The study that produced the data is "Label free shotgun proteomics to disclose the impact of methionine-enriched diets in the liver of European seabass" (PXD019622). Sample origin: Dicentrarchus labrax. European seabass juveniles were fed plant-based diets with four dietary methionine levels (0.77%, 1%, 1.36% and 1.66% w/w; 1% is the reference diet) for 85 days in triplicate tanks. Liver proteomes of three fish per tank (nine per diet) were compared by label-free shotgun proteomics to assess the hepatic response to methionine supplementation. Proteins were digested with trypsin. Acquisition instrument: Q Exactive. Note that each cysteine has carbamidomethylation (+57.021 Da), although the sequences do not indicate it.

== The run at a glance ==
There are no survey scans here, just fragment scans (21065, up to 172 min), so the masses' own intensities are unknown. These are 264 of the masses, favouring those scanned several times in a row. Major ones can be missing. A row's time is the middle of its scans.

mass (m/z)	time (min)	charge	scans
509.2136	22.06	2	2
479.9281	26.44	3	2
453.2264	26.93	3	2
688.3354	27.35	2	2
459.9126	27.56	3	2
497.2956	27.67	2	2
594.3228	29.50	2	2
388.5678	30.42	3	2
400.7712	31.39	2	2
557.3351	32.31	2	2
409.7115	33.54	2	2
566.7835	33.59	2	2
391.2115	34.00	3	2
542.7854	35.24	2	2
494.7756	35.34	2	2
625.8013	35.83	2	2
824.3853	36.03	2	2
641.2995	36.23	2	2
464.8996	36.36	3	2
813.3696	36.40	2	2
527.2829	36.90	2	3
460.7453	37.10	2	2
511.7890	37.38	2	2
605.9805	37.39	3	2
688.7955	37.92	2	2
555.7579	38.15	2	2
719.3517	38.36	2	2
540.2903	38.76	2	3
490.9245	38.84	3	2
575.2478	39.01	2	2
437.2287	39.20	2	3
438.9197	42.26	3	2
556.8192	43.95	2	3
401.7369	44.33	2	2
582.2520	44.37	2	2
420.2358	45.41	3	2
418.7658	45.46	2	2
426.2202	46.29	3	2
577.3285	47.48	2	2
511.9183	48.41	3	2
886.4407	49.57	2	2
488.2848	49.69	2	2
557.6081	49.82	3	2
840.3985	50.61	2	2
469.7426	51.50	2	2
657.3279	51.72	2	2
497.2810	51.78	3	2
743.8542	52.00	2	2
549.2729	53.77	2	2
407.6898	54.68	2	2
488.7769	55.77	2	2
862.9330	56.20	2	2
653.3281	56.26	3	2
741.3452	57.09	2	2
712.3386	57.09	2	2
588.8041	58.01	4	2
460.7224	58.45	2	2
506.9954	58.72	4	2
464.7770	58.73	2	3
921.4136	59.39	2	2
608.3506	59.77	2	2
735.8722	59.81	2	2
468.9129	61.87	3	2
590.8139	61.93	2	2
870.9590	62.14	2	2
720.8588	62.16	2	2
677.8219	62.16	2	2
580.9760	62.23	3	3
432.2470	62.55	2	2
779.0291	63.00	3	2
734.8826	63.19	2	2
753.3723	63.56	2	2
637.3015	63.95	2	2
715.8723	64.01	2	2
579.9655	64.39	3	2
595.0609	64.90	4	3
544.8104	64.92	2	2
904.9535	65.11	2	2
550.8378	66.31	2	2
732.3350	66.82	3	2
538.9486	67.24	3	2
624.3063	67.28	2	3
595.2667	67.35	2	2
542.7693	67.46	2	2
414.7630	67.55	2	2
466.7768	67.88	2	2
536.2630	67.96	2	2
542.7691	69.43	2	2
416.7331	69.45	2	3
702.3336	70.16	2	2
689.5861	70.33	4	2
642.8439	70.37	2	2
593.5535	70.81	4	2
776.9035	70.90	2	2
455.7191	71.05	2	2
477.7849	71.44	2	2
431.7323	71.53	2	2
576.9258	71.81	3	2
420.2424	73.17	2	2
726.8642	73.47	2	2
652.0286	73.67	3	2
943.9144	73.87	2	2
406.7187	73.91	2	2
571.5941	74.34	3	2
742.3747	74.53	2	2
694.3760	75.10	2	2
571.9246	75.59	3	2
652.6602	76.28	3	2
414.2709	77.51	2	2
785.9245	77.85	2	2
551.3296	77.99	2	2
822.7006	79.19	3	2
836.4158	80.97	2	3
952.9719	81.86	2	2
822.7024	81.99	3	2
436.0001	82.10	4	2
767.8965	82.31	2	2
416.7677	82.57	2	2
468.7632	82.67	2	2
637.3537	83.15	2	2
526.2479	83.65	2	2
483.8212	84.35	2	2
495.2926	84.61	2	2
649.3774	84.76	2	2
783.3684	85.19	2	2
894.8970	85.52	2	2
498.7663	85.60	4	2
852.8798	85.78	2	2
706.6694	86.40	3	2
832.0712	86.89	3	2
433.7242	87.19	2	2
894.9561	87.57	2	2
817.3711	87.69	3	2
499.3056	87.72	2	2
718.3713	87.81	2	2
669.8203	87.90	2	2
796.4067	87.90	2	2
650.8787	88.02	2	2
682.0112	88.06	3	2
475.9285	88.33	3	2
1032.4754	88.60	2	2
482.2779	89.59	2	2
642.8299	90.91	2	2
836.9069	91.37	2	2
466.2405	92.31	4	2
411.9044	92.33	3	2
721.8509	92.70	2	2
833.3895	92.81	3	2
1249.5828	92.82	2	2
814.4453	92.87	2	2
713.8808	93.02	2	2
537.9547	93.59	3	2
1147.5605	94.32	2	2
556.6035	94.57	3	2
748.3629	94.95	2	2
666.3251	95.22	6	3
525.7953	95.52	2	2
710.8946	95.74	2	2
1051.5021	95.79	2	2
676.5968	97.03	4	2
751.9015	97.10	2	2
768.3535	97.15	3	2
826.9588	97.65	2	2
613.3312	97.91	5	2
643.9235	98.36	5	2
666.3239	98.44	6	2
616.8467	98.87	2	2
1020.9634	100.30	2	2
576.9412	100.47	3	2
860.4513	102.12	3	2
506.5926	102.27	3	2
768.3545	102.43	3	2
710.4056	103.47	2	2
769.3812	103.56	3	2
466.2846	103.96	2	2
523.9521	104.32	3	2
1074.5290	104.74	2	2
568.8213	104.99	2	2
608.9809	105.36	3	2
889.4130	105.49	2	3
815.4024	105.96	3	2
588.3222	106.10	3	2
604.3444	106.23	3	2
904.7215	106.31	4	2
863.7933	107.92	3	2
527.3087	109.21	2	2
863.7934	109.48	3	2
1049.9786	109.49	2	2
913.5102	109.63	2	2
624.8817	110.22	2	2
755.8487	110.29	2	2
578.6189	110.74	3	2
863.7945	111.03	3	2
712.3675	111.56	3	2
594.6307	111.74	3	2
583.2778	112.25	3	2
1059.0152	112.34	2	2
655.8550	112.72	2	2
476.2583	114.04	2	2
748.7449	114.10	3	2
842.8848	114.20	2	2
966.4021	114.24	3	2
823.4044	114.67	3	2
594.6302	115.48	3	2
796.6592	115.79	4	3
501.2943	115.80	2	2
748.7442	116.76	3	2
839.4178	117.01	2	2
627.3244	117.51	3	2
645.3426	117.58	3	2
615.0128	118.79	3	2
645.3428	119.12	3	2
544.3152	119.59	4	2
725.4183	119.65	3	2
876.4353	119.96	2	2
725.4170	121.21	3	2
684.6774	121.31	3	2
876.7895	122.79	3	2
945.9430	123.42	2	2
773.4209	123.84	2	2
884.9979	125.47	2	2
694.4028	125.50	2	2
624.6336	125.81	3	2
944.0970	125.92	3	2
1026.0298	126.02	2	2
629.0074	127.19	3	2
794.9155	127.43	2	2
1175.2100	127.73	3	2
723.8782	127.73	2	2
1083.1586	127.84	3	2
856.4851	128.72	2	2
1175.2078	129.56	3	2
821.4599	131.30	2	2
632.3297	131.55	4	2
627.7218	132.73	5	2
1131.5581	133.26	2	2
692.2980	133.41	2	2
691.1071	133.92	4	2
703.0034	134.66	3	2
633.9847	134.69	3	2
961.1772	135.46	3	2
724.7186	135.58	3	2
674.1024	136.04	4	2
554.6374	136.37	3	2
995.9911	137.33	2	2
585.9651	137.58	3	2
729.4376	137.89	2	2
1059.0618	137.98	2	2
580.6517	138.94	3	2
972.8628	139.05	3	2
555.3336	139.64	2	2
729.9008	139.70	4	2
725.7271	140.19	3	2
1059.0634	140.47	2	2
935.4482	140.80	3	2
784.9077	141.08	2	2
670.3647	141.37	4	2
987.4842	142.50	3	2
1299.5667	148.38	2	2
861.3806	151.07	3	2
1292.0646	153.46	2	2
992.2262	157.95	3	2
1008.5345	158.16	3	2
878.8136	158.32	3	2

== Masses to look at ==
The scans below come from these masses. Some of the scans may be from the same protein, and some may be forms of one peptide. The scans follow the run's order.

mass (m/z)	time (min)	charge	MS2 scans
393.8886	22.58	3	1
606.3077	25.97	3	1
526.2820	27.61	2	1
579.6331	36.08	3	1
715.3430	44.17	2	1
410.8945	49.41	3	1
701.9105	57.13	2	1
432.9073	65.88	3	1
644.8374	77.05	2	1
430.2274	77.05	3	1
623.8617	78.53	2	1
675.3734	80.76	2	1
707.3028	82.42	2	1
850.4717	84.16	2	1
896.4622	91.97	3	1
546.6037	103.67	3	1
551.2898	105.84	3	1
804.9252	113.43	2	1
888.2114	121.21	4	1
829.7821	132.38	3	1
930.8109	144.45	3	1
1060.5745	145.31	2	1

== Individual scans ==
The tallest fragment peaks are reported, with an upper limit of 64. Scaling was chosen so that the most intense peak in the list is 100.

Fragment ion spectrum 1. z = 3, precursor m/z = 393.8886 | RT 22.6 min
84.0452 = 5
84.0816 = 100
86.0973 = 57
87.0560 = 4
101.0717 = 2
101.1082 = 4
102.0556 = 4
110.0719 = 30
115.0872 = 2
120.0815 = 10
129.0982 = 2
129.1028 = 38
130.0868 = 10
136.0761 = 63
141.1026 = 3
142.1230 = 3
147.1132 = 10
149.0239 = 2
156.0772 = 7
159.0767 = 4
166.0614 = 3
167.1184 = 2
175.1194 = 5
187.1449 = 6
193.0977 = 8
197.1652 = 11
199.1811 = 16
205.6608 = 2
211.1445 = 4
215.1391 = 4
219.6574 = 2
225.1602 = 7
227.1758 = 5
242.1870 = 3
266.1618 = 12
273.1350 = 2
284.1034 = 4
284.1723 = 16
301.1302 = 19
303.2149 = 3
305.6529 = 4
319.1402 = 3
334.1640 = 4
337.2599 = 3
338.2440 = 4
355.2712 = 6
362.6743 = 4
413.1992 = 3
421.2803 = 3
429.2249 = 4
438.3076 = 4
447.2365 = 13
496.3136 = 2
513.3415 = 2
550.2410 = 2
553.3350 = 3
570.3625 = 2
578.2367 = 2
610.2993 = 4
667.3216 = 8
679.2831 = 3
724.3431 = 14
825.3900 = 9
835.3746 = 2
Peptide call: KLLTGGYYHK (confidence 99%)
Annotation:
84.0816  immonium K-NH3
86.0973  immonium L/I
101.1082  a1
110.0719  immonium H
129.1028  y1-H2O
130.0868  y1-NH3
136.0761  immonium Y
147.1132  y1
159.0767  TG internal
187.1449  LT-CO internal
199.1811  LL-CO internal
215.1391  LT internal
219.6574  b4-H2O(2+)
225.1602  b2-NH3
227.1758  LL internal
242.1870  b2
266.1618  y2-H2O
273.1350  YH-CO internal
284.1723  y2
301.1302  YH internal
305.6529  y4(2+)
334.1640  y5(2+)
337.2599  b3-H2O
338.2440  b3-NH3
355.2712  b3
362.6743  y6(2+)
413.1992  y7(2+)
429.2249  y3-H2O
438.3076  b4-H2O
447.2365  y3
496.3136  b5-NH3
513.3415  b5
553.3350  b6-NH3
570.3625  b6
610.2993  y4
667.3216  y5
724.3431  y6
825.3900  y7

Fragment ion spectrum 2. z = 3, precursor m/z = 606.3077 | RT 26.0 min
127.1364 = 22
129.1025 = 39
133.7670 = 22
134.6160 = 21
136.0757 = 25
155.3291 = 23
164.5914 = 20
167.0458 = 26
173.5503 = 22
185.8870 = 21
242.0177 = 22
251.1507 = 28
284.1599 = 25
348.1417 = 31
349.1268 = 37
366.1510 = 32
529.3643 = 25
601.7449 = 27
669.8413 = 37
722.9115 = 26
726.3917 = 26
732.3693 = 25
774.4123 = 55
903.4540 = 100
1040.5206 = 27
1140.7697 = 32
Peptide call: NNHLVGAAHEELQQTR (confidence 90%)
Annotation:
251.1507  HL internal
348.1417  b3-H2O
349.1268  b3-NH3
366.1510  b3
669.8413  y12(2+)
726.3917  y13(2+)
774.4123  y6
903.4540  y7
1040.5206  y8

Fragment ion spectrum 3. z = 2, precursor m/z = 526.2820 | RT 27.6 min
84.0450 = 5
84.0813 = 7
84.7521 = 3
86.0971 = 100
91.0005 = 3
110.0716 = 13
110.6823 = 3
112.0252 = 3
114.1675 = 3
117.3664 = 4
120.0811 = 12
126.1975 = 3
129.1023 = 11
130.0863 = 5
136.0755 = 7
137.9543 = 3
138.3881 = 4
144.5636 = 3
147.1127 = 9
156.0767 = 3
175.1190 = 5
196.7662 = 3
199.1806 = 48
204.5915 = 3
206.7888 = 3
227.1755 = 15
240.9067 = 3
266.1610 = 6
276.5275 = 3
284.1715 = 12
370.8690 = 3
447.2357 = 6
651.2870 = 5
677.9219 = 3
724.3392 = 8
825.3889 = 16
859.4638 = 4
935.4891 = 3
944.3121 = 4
Compared with scan 1, this peptide measures about 128.09 Da lighter. The peaks in common include scan 1's y1, y2, y3, y6 and y7. Shifted by that mass: scan 1's b3 to 227.1755 (b2 here).
Peptide call: LLTGGYYHK (confidence 99%)
Annotation:
84.0813  immonium K-NH3
86.0971  immonium L/I
110.0716  immonium H
129.1023  y1-H2O
130.0863  y1-NH3
136.0755  immonium Y
147.1127  y1
199.1806  a2
227.1755  b2
266.1610  y2-H2O
284.1715  y2
447.2357  y3
724.3392  y6
825.3889  y7

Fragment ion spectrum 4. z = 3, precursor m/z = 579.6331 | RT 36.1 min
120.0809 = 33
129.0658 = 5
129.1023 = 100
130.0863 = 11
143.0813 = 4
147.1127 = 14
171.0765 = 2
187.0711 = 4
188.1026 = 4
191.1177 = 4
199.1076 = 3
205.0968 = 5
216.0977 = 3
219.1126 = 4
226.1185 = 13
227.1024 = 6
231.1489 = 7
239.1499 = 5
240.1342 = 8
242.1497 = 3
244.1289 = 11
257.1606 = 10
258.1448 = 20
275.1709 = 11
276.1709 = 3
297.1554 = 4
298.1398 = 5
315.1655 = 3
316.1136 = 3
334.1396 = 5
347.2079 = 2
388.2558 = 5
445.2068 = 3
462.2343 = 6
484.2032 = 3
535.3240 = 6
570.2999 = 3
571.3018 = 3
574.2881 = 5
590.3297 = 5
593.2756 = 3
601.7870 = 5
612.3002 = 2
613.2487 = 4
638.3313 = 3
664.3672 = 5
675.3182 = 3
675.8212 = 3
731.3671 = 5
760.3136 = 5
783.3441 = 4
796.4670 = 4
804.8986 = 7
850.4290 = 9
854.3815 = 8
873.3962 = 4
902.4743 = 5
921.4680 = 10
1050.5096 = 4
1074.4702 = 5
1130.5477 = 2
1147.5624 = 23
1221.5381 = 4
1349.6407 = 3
Peptide call: KFADKPEAGEEFIQK (confidence 99%)
Annotation:
120.0809  immonium F
129.0658  AG internal
129.1023  y1-H2O
130.0863  y1-NH3
147.1127  y1
187.0711  AD internal
191.1177  FA-CO internal
199.1076  PE-CO internal
219.1126  FA internal
227.1024  PE internal
242.1497  IQ internal
244.1289  DK internal
257.1606  y2-H2O
258.1448  y2-NH3
275.1709  y2
276.1709  b2
298.1398  PEA internal
315.1655  ADK internal
316.1136  GEE internal
334.1396  FAD internal
347.2079  b3
388.2558  y3
445.2068  b4-NH3
462.2343  b4
484.2032  PEAGE internal
535.3240  y4
574.2881  y10(2+)
590.3297  b5
593.2756  b11-NH3(2+)
601.7870  b11(2+)
613.2487  PEAGEE internal
638.3313  y11(2+)
664.3672  y5
675.3182  b12(2+)
675.8212  b12(2+) M+1
731.3671  y13(2+)
804.8986  y14(2+)
850.4290  y7
921.4680  y8
1050.5096  y9
1147.5624  y10
1349.6407  b12

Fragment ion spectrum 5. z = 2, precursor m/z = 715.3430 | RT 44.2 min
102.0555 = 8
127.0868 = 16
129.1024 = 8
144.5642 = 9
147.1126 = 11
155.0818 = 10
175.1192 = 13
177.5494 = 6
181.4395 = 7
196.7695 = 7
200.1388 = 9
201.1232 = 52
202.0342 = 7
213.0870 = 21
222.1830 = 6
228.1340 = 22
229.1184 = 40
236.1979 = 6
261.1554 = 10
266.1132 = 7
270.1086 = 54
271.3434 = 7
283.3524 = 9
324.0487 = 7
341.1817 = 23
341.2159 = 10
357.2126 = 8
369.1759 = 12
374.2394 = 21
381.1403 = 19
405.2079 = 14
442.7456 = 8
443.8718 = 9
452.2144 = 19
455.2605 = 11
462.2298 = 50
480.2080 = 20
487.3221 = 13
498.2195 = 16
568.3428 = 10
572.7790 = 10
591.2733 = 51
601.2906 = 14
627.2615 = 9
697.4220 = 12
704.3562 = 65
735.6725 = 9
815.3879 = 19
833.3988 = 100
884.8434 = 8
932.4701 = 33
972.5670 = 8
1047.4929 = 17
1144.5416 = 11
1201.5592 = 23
Peptide call: VEGPDVEIEGGSGGK (confidence 99%)
Annotation:
102.0555  immonium E
127.0868  GP-CO internal
129.1024  y1-H2O
147.1126  y1
155.0818  GP internal
201.1232  a2
213.0870  PD internal
229.1184  b2
261.1554  y3
270.1086  GPD internal
369.1759  GPDV internal
405.2079  y5
462.2298  y6
480.2080  b5-H2O
498.2195  b5
572.7790  y12(2+)
591.2733  y7
601.2906  y13(2+)
704.3562  y8
815.3879  y9-H2O
833.3988  y9
932.4701  y10
1047.4929  y11
1144.5416  y12
1201.5592  y13

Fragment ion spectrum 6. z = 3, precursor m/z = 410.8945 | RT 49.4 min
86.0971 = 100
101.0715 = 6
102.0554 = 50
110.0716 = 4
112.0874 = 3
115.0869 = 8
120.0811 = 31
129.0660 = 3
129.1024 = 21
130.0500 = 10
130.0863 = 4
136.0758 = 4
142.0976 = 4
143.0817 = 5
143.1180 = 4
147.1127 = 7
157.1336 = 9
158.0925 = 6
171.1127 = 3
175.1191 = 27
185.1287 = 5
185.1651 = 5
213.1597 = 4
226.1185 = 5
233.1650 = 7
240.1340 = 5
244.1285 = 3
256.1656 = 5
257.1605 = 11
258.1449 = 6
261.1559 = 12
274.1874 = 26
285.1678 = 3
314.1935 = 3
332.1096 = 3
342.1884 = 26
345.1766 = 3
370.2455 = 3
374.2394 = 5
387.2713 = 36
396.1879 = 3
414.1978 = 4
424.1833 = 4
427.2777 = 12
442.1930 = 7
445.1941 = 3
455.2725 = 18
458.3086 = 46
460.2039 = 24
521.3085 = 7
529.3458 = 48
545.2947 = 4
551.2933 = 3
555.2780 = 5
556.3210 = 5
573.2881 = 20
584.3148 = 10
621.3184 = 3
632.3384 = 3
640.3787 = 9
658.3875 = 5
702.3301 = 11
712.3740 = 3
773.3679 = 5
Peptide call: KESDLEAALVR (confidence 99%)
Annotation:
86.0971  immonium L/I
102.0554  immonium E
112.0874  immonium R-NH3
115.0869  AA-CO internal
143.0817  AA internal
157.1336  AL-CO internal
158.0925  y1-NH3
175.1191  y1
185.1287  AL internal
185.1651  LV-CO internal
213.1597  LV internal
240.1340  b2-H2O
256.1656  AAL internal
257.1605  y2-NH3
258.1449  b2
274.1874  y2
332.1096  ESD internal
345.1766  b3
370.2455  y3-NH3
387.2713  y3
442.1930  b4-H2O
445.1941  ESDL internal
458.3086  y4
460.2039  b4
529.3458  y5
545.2947  a5
555.2780  b5-H2O
573.2881  b5
640.3787  y6-H2O
658.3875  y6
702.3301  b6
773.3679  b7

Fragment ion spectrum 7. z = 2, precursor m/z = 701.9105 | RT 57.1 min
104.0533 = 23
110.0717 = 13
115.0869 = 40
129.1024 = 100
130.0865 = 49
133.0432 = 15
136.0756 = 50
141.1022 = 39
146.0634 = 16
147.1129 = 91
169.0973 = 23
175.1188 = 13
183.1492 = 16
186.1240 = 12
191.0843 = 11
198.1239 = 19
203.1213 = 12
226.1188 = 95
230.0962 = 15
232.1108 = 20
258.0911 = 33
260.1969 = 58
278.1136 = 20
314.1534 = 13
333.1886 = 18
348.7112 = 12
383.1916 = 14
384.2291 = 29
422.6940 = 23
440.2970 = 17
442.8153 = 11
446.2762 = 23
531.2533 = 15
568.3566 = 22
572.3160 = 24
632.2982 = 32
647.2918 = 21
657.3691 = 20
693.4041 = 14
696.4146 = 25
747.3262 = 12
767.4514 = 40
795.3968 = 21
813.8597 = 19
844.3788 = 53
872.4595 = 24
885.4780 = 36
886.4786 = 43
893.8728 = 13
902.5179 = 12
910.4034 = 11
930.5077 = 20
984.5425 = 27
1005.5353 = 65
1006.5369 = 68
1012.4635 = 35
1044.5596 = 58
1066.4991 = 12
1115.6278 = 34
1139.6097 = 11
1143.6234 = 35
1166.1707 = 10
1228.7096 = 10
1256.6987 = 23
Peptide call: RAVLQQAYNVLK (confidence 99%)
Annotation:
129.1024  y1-H2O
130.0865  y1-NH3
136.0756  immonium Y
147.1129  y1
260.1969  y2
348.7112  b6(2+)
384.2291  b7(2+)
440.2970  b4
568.3566  b5
572.3160  b10(2+)
693.4041  precursor-NH3(2+)
696.4146  b6
767.4514  b7
902.5179  a8
930.5077  b8
1044.5596  b9
1115.6278  a10
1143.6234  b10
1228.7096  a11
1256.6987  b11

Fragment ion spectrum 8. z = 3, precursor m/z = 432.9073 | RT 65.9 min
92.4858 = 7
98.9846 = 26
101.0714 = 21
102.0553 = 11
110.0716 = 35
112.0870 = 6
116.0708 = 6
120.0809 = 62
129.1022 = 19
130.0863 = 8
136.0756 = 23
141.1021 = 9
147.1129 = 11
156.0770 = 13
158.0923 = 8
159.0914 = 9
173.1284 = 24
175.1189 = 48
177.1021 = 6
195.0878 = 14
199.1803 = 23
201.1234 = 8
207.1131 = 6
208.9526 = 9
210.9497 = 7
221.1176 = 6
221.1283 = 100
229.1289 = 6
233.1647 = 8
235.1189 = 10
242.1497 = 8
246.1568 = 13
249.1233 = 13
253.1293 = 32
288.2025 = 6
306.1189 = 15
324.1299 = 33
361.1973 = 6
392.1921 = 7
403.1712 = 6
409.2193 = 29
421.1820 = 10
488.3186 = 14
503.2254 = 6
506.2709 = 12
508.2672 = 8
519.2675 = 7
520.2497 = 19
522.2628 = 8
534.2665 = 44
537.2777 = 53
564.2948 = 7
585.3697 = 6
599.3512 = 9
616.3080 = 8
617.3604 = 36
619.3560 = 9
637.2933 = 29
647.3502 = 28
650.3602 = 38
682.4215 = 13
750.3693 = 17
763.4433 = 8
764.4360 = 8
Peptide call: HGEPLLLQYAR (confidence 99%)
Annotation:
101.0714  immonium Q
102.0553  immonium E
110.0716  immonium H
112.0870  immonium R-NH3
136.0756  immonium Y
158.0923  y1-NH3
175.1189  y1
195.0878  b2
229.1289  y2-NH3
246.1568  y2
306.1189  b3-H2O
324.1299  b3
392.1921  y3-NH3
403.1712  b4-H2O
409.2193  y3
421.1820  b4
506.2709  a5
519.2675  y4-H2O
520.2497  y4-NH3
534.2665  b5
537.2777  y4
619.3560  a6
647.3502  b6
650.3602  y5
763.4433  y6

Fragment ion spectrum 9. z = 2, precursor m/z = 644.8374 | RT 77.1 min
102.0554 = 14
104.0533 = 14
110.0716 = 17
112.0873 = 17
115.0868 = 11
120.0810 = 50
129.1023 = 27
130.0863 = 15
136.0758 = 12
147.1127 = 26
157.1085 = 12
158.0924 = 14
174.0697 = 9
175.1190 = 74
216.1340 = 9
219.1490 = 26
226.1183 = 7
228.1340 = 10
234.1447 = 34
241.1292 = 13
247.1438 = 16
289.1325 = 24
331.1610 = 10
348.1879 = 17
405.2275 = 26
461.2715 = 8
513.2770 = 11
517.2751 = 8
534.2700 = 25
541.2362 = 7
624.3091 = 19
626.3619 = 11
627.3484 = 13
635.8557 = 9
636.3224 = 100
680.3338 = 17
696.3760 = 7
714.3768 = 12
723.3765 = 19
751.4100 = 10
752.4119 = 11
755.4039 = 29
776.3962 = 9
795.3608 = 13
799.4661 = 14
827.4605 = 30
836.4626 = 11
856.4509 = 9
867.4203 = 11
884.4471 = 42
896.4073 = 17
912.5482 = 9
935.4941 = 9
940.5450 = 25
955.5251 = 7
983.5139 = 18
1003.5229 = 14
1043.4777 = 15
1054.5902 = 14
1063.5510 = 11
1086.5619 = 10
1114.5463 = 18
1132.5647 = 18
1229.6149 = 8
Peptide call: RENLLEEVMR (confidence 99%)
Annotation:
102.0554  immonium E
104.0533  immonium M
112.0873  immonium R-NH3
157.1085  y1-H2O
158.0924  y1-NH3
175.1190  y1
289.1325  y2-NH3
405.2275  y3
513.2770  b4
534.2700  y4
626.3619  b5
636.3224  precursor-NH3(2+)
755.4039  b6
776.3962  y6
856.4509  a7
867.4203  b7-NH3
884.4471  b7
955.5251  a8
983.5139  b8
1003.5229  y8
1086.5619  a9
1114.5463  b9
1132.5647  y9

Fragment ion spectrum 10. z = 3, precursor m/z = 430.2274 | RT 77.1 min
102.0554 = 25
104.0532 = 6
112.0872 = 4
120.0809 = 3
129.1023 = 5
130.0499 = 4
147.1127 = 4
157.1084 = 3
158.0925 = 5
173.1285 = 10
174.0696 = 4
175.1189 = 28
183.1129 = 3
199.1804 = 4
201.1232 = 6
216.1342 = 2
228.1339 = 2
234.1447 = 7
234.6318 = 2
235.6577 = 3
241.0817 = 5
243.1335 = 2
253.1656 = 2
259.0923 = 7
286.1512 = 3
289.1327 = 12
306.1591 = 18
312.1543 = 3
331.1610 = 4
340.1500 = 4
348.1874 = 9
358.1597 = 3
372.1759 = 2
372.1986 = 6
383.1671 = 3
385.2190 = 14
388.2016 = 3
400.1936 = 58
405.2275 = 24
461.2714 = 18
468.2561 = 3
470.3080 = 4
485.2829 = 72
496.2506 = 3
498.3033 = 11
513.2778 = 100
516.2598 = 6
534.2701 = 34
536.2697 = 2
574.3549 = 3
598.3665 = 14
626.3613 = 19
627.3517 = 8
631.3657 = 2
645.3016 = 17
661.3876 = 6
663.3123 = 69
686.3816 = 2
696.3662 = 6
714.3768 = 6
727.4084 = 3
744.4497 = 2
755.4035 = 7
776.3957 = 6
Same neutral mass as scan 9, at another charge and at about the same time. The peaks in common include that scan's b4, b5, b6, y1, y3, y4 and y6.
Peptide call: RENLLEEVMR (confidence 99%)
Annotation:
102.0554  immonium E
104.0532  immonium M
112.0872  immonium R-NH3
157.1084  y1-H2O
158.0925  y1-NH3
175.1189  y1
228.1339  NL internal
241.0817  EE-H2O internal
243.1335  LE internal
259.0923  EE internal
286.1512  b2
289.1327  y2-NH3
306.1591  y2
340.1500  EEV-H2O internal
358.1597  EEV internal
372.1759  LEE internal
372.1986  a3
383.1671  b3-NH3
388.2016  y3-NH3
400.1936  b3
405.2275  y3
485.2829  a4
496.2506  b4-NH3
513.2778  b4
516.2598  y4-H2O
534.2701  y4
598.3665  a5
626.3613  b5
645.3016  y5-H2O
663.3123  y5
727.4084  a6
755.4035  b6
776.3957  y6

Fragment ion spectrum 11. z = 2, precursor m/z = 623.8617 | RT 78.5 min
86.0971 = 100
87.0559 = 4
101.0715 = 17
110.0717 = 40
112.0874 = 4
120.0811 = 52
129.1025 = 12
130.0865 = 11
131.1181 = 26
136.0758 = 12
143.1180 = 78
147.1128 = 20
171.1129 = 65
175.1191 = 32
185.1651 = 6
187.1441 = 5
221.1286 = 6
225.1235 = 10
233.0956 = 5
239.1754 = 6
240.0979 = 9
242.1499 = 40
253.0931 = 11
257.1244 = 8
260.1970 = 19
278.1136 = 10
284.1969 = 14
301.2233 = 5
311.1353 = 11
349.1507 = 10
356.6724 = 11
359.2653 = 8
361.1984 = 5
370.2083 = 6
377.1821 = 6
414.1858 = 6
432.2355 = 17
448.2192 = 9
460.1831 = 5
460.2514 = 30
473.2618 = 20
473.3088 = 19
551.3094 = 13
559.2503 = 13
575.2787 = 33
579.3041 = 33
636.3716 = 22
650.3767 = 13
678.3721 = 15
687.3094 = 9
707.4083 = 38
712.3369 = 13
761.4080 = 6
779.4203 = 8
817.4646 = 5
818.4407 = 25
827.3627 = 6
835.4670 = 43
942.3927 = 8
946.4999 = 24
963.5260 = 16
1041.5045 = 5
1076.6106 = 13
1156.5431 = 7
Against scan 7, the neutral mass is about 156.10 Da lighter. Recurring here: that scan's y1 and y2. Moved by the same mass: that scan's b4 to 284.1969 (b3 here).
Peptide call: AVLQQAYNVLK (confidence 99%)
Annotation:
86.0971  immonium L/I
87.0559  immonium N
101.0715  immonium Q
129.1025  y1-H2O
130.0865  y1-NH3
136.0758  immonium Y
143.1180  a2
147.1128  y1
171.1129  b2
242.1499  LQ internal
257.1244  QQ internal
260.1970  y2
278.1136  YN internal
284.1969  b3
349.1507  AYN internal
359.2653  y3
370.2083  LQQ internal
377.1821  YNV internal
448.2192  AYNV internal
473.3088  y4
636.3716  y5
707.4083  y6
818.4407  y7-NH3
835.4670  y7
946.4999  y8-NH3
963.5260  y8
1076.6106  y9

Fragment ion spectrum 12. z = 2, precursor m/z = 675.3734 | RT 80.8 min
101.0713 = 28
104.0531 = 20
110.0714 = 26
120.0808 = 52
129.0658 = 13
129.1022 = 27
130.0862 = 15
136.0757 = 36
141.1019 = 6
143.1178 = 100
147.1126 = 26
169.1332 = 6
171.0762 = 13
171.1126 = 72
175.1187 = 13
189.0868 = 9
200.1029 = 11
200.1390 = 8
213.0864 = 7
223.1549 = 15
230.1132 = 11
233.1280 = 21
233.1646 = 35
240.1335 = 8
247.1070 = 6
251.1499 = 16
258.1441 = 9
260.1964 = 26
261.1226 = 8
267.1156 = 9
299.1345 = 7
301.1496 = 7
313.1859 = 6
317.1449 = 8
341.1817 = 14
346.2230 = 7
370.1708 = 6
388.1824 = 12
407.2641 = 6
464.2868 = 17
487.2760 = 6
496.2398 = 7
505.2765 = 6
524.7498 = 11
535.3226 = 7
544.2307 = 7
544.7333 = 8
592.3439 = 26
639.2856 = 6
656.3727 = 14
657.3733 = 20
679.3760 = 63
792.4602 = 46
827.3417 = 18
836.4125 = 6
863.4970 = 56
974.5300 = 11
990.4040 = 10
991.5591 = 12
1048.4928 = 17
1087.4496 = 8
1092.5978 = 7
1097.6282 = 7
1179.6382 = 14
Peptide call: AVSTQALSGAGFLK (confidence 99%)
Annotation:
101.0713  immonium Q
120.0808  immonium F
129.0658  GA internal
129.1022  y1-H2O
130.0862  y1-NH3
143.1178  a2
147.1126  y1
171.0762  ST-H2O internal
171.1126  b2
189.0868  ST internal
200.1029  QA internal
230.1132  TQ internal
240.1335  b3-H2O
258.1441  b3
260.1964  y2
299.1345  STQ-H2O internal
301.1496  TQA internal
313.1859  QAL internal
317.1449  STQ internal
341.1817  b4-H2O
388.1824  STQA internal
407.2641  y3
464.2868  y4
487.2760  y10-H2O(2+)
535.3226  y5
592.3439  y6
679.3760  y7
792.4602  y8
863.4970  y9
974.5300  y10-NH3
991.5591  y10
1092.5978  y11
1179.6382  y12

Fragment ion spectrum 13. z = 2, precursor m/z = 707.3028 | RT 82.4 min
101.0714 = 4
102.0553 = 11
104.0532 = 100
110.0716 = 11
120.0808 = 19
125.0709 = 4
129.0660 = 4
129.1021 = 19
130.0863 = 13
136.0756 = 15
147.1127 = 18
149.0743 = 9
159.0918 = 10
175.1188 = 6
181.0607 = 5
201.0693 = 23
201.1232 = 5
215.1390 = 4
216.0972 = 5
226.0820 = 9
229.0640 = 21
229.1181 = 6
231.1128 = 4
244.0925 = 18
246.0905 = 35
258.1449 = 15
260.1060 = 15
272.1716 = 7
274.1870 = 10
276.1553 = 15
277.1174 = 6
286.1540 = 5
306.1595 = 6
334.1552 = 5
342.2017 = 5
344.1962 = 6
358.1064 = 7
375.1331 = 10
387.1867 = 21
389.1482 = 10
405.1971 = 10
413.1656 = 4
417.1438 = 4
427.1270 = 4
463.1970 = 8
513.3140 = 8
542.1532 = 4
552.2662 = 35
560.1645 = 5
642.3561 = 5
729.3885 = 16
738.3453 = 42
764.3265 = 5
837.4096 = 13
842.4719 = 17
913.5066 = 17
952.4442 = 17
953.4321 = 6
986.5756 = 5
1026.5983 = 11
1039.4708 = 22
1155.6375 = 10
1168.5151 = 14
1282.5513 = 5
Peptide call: MNESDVWFEEK (confidence 99%)
Annotation:
102.0553  immonium E
104.0532  immonium M
120.0808  immonium F
129.1021  y1-H2O
130.0863  y1-NH3
147.1127  y1
159.0918  immonium W
216.0972  NE-CO internal
226.0820  NE-H2O internal
229.0640  b2-NH3
244.0925  NE internal
246.0905  b2
258.1449  y2-H2O
276.1553  y2
277.1174  FE internal
286.1540  VW internal
306.1595  WF-CO internal
334.1552  WF internal
358.1064  b3-NH3
375.1331  b3
387.1867  y3-H2O
405.1971  y3
463.1970  WFE internal
552.2662  y4
560.1645  b5-NH3
738.3453  y5
837.4096  y6
952.4442  y7
1039.4708  y8
1168.5151  y9
1282.5513  y10

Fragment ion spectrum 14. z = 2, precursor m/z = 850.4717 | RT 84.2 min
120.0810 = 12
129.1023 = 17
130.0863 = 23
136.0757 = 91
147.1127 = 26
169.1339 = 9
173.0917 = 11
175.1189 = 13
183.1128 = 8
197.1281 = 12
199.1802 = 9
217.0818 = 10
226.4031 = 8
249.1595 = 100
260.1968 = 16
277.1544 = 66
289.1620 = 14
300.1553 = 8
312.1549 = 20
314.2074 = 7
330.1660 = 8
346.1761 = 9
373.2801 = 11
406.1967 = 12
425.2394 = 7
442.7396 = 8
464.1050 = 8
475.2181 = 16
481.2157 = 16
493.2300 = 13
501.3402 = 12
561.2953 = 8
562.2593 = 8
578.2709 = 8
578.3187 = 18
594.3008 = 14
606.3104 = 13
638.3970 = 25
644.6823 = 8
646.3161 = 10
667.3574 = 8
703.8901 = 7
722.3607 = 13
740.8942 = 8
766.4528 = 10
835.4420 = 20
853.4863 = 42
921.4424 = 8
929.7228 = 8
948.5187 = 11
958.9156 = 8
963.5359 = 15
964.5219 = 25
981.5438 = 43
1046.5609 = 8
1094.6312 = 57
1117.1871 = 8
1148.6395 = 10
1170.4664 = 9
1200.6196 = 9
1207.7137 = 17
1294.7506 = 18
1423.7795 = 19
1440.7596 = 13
Peptide call: YLESLLQSQHQLIK (confidence 99%)
Annotation:
129.1023  y1-H2O
130.0863  y1-NH3
136.0757  immonium Y
147.1127  y1
217.0818  ES internal
249.1595  a2
260.1968  y2
277.1544  b2
312.1549  LES-H2O internal
314.2074  SLL internal
330.1660  LES internal
373.2801  y3
406.1967  b3
475.2181  b4-H2O
481.2157  QSQH internal
493.2300  b4
501.3402  y4
578.3187  a5
606.3104  b5
638.3970  y5
703.8901  y12-NH3(2+)
766.4528  y6
853.4863  y7
963.5359  y8-H2O
964.5219  y8-NH3
981.5438  y8
1094.6312  y9
1207.7137  y10
1294.7506  y11
1423.7795  y12
1440.7596  b12

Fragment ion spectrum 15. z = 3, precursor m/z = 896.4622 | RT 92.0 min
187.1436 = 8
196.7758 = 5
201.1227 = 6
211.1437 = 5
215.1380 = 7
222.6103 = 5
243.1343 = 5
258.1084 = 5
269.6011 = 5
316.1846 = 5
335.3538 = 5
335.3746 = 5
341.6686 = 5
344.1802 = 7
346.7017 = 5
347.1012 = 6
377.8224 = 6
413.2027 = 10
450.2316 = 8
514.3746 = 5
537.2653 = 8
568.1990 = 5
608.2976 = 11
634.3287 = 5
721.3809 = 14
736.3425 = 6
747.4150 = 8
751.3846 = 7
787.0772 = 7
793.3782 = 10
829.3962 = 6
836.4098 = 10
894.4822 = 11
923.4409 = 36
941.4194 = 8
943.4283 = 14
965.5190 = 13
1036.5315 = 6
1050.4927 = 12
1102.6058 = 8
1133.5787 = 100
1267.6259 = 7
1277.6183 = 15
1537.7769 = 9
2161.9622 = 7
Peptide call: VAPQHTIFASNTSSLPISDIASSTSR (confidence 99%)
Annotation:
187.1436  TI-CO internal
201.1227  SL internal
211.1437  LP internal
215.1380  TI internal
413.2027  PISD internal
450.2316  y4
537.2653  y5
608.2976  y6
634.3287  b6
721.3809  y7
747.4150  b7
836.4098  y8
894.4822  b8
923.4409  y9
965.5190  b9
1036.5315  y10
1133.5787  y11
1267.6259  b12
1537.7769  b15-NH3

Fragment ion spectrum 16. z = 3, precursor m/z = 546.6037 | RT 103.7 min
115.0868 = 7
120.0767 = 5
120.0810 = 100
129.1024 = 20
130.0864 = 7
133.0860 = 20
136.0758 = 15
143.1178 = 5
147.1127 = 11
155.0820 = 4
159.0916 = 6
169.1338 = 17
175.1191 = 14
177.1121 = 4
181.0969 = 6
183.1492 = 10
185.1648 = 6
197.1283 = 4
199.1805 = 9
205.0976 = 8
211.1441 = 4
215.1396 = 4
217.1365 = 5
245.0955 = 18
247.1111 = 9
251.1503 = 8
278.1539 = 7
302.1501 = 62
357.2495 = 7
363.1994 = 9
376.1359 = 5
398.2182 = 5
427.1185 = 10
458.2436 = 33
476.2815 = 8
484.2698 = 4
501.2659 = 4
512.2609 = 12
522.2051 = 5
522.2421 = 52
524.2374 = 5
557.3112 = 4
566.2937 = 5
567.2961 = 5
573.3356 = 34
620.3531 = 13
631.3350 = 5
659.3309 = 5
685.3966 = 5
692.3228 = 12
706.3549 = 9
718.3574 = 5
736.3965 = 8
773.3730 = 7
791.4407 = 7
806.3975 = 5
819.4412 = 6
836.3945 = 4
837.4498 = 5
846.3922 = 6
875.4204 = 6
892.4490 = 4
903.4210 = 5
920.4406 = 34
Peptide call: FGGLHFFNPVPM(ox)MK (confidence 90%) or FGGLHFFNPVPMM(ox)K (confidence 10%)
These differ only in where the modification sits.
Annotation under the best match:
120.0810  immonium F
129.1024  y1-H2O
130.0864  y1-NH3
147.1127  y1
205.0976  b2
278.1539  y2
376.1359  PM(ox)M internal
398.2182  LHF internal
458.2436  y4-CH4SO
484.2698  a5
512.2609  b5
522.2421  y4
557.3112  y5-CH4SO
631.3350  a6
659.3309  b6
718.3574  y6
806.3975  b7
892.4490  a8
903.4210  b8-NH3
920.4406  b8

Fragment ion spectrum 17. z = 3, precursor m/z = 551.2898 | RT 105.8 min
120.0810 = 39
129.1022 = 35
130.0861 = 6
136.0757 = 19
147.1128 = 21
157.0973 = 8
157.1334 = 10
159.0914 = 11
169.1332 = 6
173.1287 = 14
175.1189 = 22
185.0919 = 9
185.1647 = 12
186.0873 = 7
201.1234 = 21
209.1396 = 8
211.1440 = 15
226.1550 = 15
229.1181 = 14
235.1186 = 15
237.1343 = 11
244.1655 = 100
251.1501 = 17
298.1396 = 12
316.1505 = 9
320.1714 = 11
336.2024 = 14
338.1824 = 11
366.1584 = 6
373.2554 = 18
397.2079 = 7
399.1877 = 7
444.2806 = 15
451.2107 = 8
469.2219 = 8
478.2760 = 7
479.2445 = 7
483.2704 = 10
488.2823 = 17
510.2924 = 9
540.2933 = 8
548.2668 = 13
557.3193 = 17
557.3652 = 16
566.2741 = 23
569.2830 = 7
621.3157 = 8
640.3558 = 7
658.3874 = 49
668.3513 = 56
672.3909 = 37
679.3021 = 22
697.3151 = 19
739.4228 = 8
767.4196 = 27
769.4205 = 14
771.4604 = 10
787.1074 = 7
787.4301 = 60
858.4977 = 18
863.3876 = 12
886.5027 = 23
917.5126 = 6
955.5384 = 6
Peptide call: MPHLSMPSVDISLPK (confidence 99%)
Annotation:
129.1022  y1-H2O
130.0861  y1-NH3
147.1128  y1
226.1550  y2-H2O
244.1655  y2
298.1396  DIS-H2O internal
316.1505  DIS internal
320.1714  HLS-H2O internal
338.1824  HLS internal
366.1584  b3
399.1877  PSVD internal
444.2806  y4
469.2219  HLSM internal
478.2760  y9(2+)
479.2445  b4
548.2668  b5-H2O
557.3652  y5
566.2741  b5
672.3909  y6
679.3021  b6-H2O
697.3151  b6
771.4604  y7
858.4977  y8
863.3876  b8-H2O
955.5384  y9

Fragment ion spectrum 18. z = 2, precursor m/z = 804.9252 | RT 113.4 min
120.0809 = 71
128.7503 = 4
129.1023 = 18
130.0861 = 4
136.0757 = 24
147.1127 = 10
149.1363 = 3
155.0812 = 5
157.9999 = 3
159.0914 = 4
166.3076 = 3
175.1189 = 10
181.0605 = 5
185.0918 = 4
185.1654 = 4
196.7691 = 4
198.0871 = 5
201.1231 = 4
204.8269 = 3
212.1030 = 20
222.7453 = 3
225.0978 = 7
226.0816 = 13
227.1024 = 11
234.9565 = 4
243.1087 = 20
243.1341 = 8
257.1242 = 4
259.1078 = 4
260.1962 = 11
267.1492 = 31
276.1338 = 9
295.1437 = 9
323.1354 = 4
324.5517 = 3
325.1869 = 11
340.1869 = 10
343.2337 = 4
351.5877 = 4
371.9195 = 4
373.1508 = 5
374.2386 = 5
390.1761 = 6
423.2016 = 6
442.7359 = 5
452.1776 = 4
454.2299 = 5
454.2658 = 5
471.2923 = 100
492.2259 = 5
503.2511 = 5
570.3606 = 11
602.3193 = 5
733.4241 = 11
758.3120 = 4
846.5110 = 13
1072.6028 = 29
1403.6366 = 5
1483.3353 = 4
Peptide call: FFQNPELYVPNLK (confidence 99%)
Annotation:
120.0809  immonium F
129.1023  y1-H2O
130.0861  y1-NH3
136.0757  immonium Y
147.1127  y1
212.1030  NP internal
227.1024  PE internal
243.1087  QN internal
243.1341  EL internal
260.1962  y2
267.1492  a2
276.1338  FQ internal
295.1437  b2
325.1869  PNL internal
340.1869  PEL internal
374.2386  y3
390.1761  FQN internal
423.2016  b3
454.2299  NPEL internal
454.2658  y4-NH3
471.2923  y4
503.2511  PELY internal
570.3606  y5
602.3193  PELYV internal
733.4241  y6
846.5110  y7
1072.6028  y9

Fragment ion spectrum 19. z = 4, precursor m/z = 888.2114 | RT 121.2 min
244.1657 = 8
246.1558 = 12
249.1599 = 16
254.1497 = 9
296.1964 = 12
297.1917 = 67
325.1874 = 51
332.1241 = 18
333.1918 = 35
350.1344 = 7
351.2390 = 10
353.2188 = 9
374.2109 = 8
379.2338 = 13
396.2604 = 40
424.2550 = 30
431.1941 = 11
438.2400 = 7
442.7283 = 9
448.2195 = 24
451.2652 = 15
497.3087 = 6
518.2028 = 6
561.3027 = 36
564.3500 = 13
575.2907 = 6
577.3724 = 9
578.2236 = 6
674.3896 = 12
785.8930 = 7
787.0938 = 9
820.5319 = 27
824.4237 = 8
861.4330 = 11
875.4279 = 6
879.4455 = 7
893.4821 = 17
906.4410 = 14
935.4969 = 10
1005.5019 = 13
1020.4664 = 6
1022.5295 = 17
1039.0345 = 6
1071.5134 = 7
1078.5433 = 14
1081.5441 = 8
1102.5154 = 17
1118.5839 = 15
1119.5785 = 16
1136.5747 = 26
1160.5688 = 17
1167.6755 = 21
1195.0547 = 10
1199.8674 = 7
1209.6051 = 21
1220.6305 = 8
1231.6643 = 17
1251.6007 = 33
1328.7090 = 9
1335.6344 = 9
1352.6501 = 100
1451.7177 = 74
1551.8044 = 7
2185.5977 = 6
Peptide call: HVTIIGSGQMGAGIAQVAASTGHSVTLVDTSDDILK (confidence 60%)
Annotation:
374.2109  b8-H2O(2+)
438.2400  b9-H2O(2+)
451.2652  b4
564.3500  b5
893.4821  b9
906.4410  y8
1005.5019  y9
1081.5441  b11
1118.5839  y10
1119.5785  y10 M+1
1209.6051  b13

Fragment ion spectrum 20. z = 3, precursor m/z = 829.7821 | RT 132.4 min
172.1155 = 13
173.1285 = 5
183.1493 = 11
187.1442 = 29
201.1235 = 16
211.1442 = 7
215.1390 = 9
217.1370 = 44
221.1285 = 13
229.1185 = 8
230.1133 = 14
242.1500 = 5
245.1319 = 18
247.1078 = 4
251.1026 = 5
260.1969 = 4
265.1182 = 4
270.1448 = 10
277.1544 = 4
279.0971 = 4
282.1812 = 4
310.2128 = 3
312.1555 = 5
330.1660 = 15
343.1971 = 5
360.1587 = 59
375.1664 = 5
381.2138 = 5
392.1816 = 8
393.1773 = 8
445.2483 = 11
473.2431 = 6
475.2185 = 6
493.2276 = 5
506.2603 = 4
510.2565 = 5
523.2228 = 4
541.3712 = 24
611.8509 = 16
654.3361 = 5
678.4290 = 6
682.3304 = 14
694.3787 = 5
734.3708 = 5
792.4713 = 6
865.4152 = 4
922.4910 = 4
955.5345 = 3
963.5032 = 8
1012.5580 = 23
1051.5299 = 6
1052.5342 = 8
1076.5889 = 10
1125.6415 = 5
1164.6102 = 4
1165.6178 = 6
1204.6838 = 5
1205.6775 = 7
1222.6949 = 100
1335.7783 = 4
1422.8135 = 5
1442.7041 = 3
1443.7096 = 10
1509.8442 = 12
Peptide call: MLDIYTQISSIPIGYNHPALLK (confidence 99%)
Annotation:
173.1285  IS-CO internal
183.1493  IP-CO internal
187.1442  y3(2+)
201.1235  IS internal
211.1442  IP internal
217.1370  a2
229.1185  LD internal
230.1133  TQ internal
242.1500  QI internal
245.1319  b2
247.1078  YT-H2O internal
260.1969  y2
265.1182  YT internal
277.1544  IY internal
282.1812  PAL internal
343.1971  TQI internal
360.1587  b3
375.1664  YTQ-H2O internal
392.1816  DIY internal
393.1773  YTQ internal
445.2483  a4
473.2431  b4
493.2276  DIYT internal
506.2603  IYTQ internal
541.3712  y5
611.8509  y11(2+)
678.4290  y6
682.3304  PIGYNH internal
792.4713  y7
865.4152  b7
955.5345  y8
1012.5580  y9
1125.6415  y10
1205.6775  y11-NH3
1222.6949  y11
1335.7783  y12
1422.8135  y13
1509.8442  y14

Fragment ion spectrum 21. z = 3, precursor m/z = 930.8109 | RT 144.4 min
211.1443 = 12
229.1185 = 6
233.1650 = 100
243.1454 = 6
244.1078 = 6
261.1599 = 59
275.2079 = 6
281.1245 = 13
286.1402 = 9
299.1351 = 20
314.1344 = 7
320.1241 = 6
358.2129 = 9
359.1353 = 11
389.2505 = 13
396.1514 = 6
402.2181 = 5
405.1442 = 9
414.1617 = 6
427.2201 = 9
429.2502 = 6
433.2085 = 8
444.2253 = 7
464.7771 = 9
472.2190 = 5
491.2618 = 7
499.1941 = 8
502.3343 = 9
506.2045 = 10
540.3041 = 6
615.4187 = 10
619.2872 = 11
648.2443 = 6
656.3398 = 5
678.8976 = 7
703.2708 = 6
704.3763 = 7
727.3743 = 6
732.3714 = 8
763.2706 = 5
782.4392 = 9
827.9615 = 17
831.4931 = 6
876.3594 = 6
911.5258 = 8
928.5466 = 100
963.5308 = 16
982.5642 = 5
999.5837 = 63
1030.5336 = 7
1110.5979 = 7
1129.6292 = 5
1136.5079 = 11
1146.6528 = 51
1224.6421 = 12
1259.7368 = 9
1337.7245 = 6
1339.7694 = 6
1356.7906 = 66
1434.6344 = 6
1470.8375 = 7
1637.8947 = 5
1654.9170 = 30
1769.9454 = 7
Peptide call: FIIDGWSAMDPSNPLFAPSELLNKK (confidence 99%)
Annotation:
211.1443  PL internal
229.1185  ID internal
233.1650  a2
243.1454  NK internal
244.1078  GW internal
261.1599  b2
275.2079  y2
281.1245  PSN-H2O internal
286.1402  IDG internal
299.1351  PSN internal
314.1344  PSE internal
358.2129  PLF internal
359.1353  DGW internal
389.2505  y3
405.1442  SAMD internal
414.1617  DPSN internal
427.2201  PSEL internal
429.2502  PLFA internal
464.7771  y8(2+)
472.2190  IDGW internal
502.3343  y4
540.3041  PSELL internal
615.4187  y5
656.3398  PSNPLF internal
678.8976  y12(2+)
704.3763  a6
732.3714  b6
827.9615  y15(2+)
831.4931  y7
911.5258  y8-NH3
928.5466  y8
982.5642  y9-NH3
999.5837  y9
1129.6292  y10-NH3
1136.5079  b10
1146.6528  y10
1259.7368  y11
1339.7694  y12-NH3
1356.7906  y12
1434.6344  b13
1470.8375  y13
1637.8947  y15-NH3
1654.9170  y15
1769.9454  y16

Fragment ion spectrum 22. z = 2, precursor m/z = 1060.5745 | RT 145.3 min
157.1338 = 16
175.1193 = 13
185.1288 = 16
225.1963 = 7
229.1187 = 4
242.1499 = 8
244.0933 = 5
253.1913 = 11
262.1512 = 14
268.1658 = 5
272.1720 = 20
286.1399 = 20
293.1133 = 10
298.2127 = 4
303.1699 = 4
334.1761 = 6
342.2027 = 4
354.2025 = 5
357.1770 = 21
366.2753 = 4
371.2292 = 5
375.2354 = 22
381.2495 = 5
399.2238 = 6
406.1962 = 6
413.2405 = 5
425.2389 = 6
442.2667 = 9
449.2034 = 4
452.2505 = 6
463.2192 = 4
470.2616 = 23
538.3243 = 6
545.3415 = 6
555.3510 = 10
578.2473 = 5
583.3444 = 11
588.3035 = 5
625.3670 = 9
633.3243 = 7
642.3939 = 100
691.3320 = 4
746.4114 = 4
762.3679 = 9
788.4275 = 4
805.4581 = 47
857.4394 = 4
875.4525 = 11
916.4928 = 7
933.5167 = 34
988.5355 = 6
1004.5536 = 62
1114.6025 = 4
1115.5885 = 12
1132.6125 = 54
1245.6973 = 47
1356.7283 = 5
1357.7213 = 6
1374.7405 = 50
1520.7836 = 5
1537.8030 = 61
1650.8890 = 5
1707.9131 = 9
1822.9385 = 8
Peptide call: ALLN(deam)GLYELQAQYPGILSR (confidence 99%)
Annotation:
157.1338  a2
175.1193  y1
185.1288  b2
229.1187  LN(deam) internal
242.1499  LQ internal
262.1512  y2
268.1658  PGI internal
286.1399  LN(deam)G internal
293.1133  YE internal
298.2127  b3
334.1761  GLY internal
342.2027  LLN(deam) internal
371.2292  GILS internal
375.2354  y3
381.2495  PGIL internal
399.2238  LLN(deam)G internal
406.1962  LYE internal
413.2405  b4
442.2667  a5
449.2034  N(deam)GLY internal
452.2505  b5-H2O
463.2192  GLYE internal
470.2616  b5
545.3415  y5
555.3510  a6
583.3444  b6
625.3670  y6-NH3
642.3939  y6
746.4114  b7
788.4275  y7-NH3
805.4581  y7
857.4394  b8-H2O
875.4525  b8
916.4928  y8-NH3
933.5167  y8
988.5355  b9
1004.5536  y9
1114.6025  y10-H2O
1115.5885  y10-NH3
1132.6125  y10
1245.6973  y11
1356.7283  y12-H2O
1357.7213  y12-NH3
1374.7405  y12
1520.7836  y13-NH3
1537.8030  y13
1650.8890  y14
1707.9131  y15
1822.9385  y16

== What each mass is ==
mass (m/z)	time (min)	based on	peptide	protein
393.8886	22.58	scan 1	KLLTGGYYHK	abat
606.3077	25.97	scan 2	NNHLVGAAHEELQQTR	Lamin A/C (A0A8C4EMZ1)
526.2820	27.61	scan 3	LLTGGYYHK	abat
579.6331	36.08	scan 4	KFADKPEAGEEFIQK	hadh
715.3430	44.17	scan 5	VEGPDVEIEGGSGGK	Neuroblast differentiation-associated protein AHNAK (A0A8P4GMX4)
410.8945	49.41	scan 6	KESDLEAALVR	Lamin A/C (A0A8C4EMZ1)
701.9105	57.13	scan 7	RAVLQQAYNVLK	Arsenite methyltransferase (A0A8C4E4D1)
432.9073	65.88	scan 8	HGEPLLLQYAR	galt
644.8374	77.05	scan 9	RENLLEEVMR	abat
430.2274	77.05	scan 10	RENLLEEVMR	abat
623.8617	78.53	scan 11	AVLQQAYNVLK	Arsenite methyltransferase (A0A8C4E4D1)
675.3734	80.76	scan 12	AVSTQALSGAGFLK	snx1a
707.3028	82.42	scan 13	MNESDVWFEEK	snx1a
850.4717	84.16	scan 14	YLESLLQSQHQLIK	snx1a
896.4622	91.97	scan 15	VAPQHTIFASNTSSLPISDIASSTSR	hadh
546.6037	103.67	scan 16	FGGLHFFNPVPM(ox)MK (site uncertain)	hadh
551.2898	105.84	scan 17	MPHLSMPSVDISLPK	Neuroblast differentiation-associated protein AHNAK (A0A8P4GMX4)
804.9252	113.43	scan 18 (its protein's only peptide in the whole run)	FFQNPELYVPNLK	DCN1-like protein (A0A8C4DH04) (rests on one peptide)
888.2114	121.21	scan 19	HVTIIGSGQMGAGIAQVAASTGHSVTLVDTSDDILK (uncertain)	hadh, if the peptide is right
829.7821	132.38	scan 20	MLDIYTQISSIPIGYNHPALLK	abat
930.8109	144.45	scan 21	FIIDGWSAMDPSNPLFAPSELLNKK	hadh
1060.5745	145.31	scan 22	ALLN(deam)GLYELQAQYPGILSR	abat

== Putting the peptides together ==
- Scans 1, 3, 9, 10, 20 and 22: 5 peptides of 4-aminobutyrate aminotransferase, mitochondrial (abat, A0A8C4DWR6). These scans cover residues 95-116, 360-369, 403-412 and 416-434 of its 502 residues.
- Scans 2 and 6: 2 peptides of Lamin A/C (LOC127367327, A0A8C4EMZ1). These scans cover residues 119-129 and 277-292 of its 654 residues.
- Scans 4, 15, 16 and 21: 4 peptides of Hydroxyacyl-coenzyme A dehydrogenase, mitochondrial (hadh, A0A8C4ENF5). These scans cover residues 76-90, 132-157, 161-174 and 267-291 of its 314 residues. Scan 19 may belong here too.
- Scans 5 and 17: 2 peptides of Neuroblast differentiation-associated protein AHNAK (A0A8P4GMX4). These scans cover residues 811-825 and 861-875 of its 1717 residues.
- Scans 7 and 11: 2 peptides of Arsenite methyltransferase (zgc:153372, A0A8C4E4D1). These scans cover residues 165-176 of its 361 residues.
- Scans 12, 13 and 14: 3 peptides of Sorting nexin-1 (snx1a, A0A8C4IS51). These scans cover residues 551-564, 580-590 and 774-787 of its 800 residues.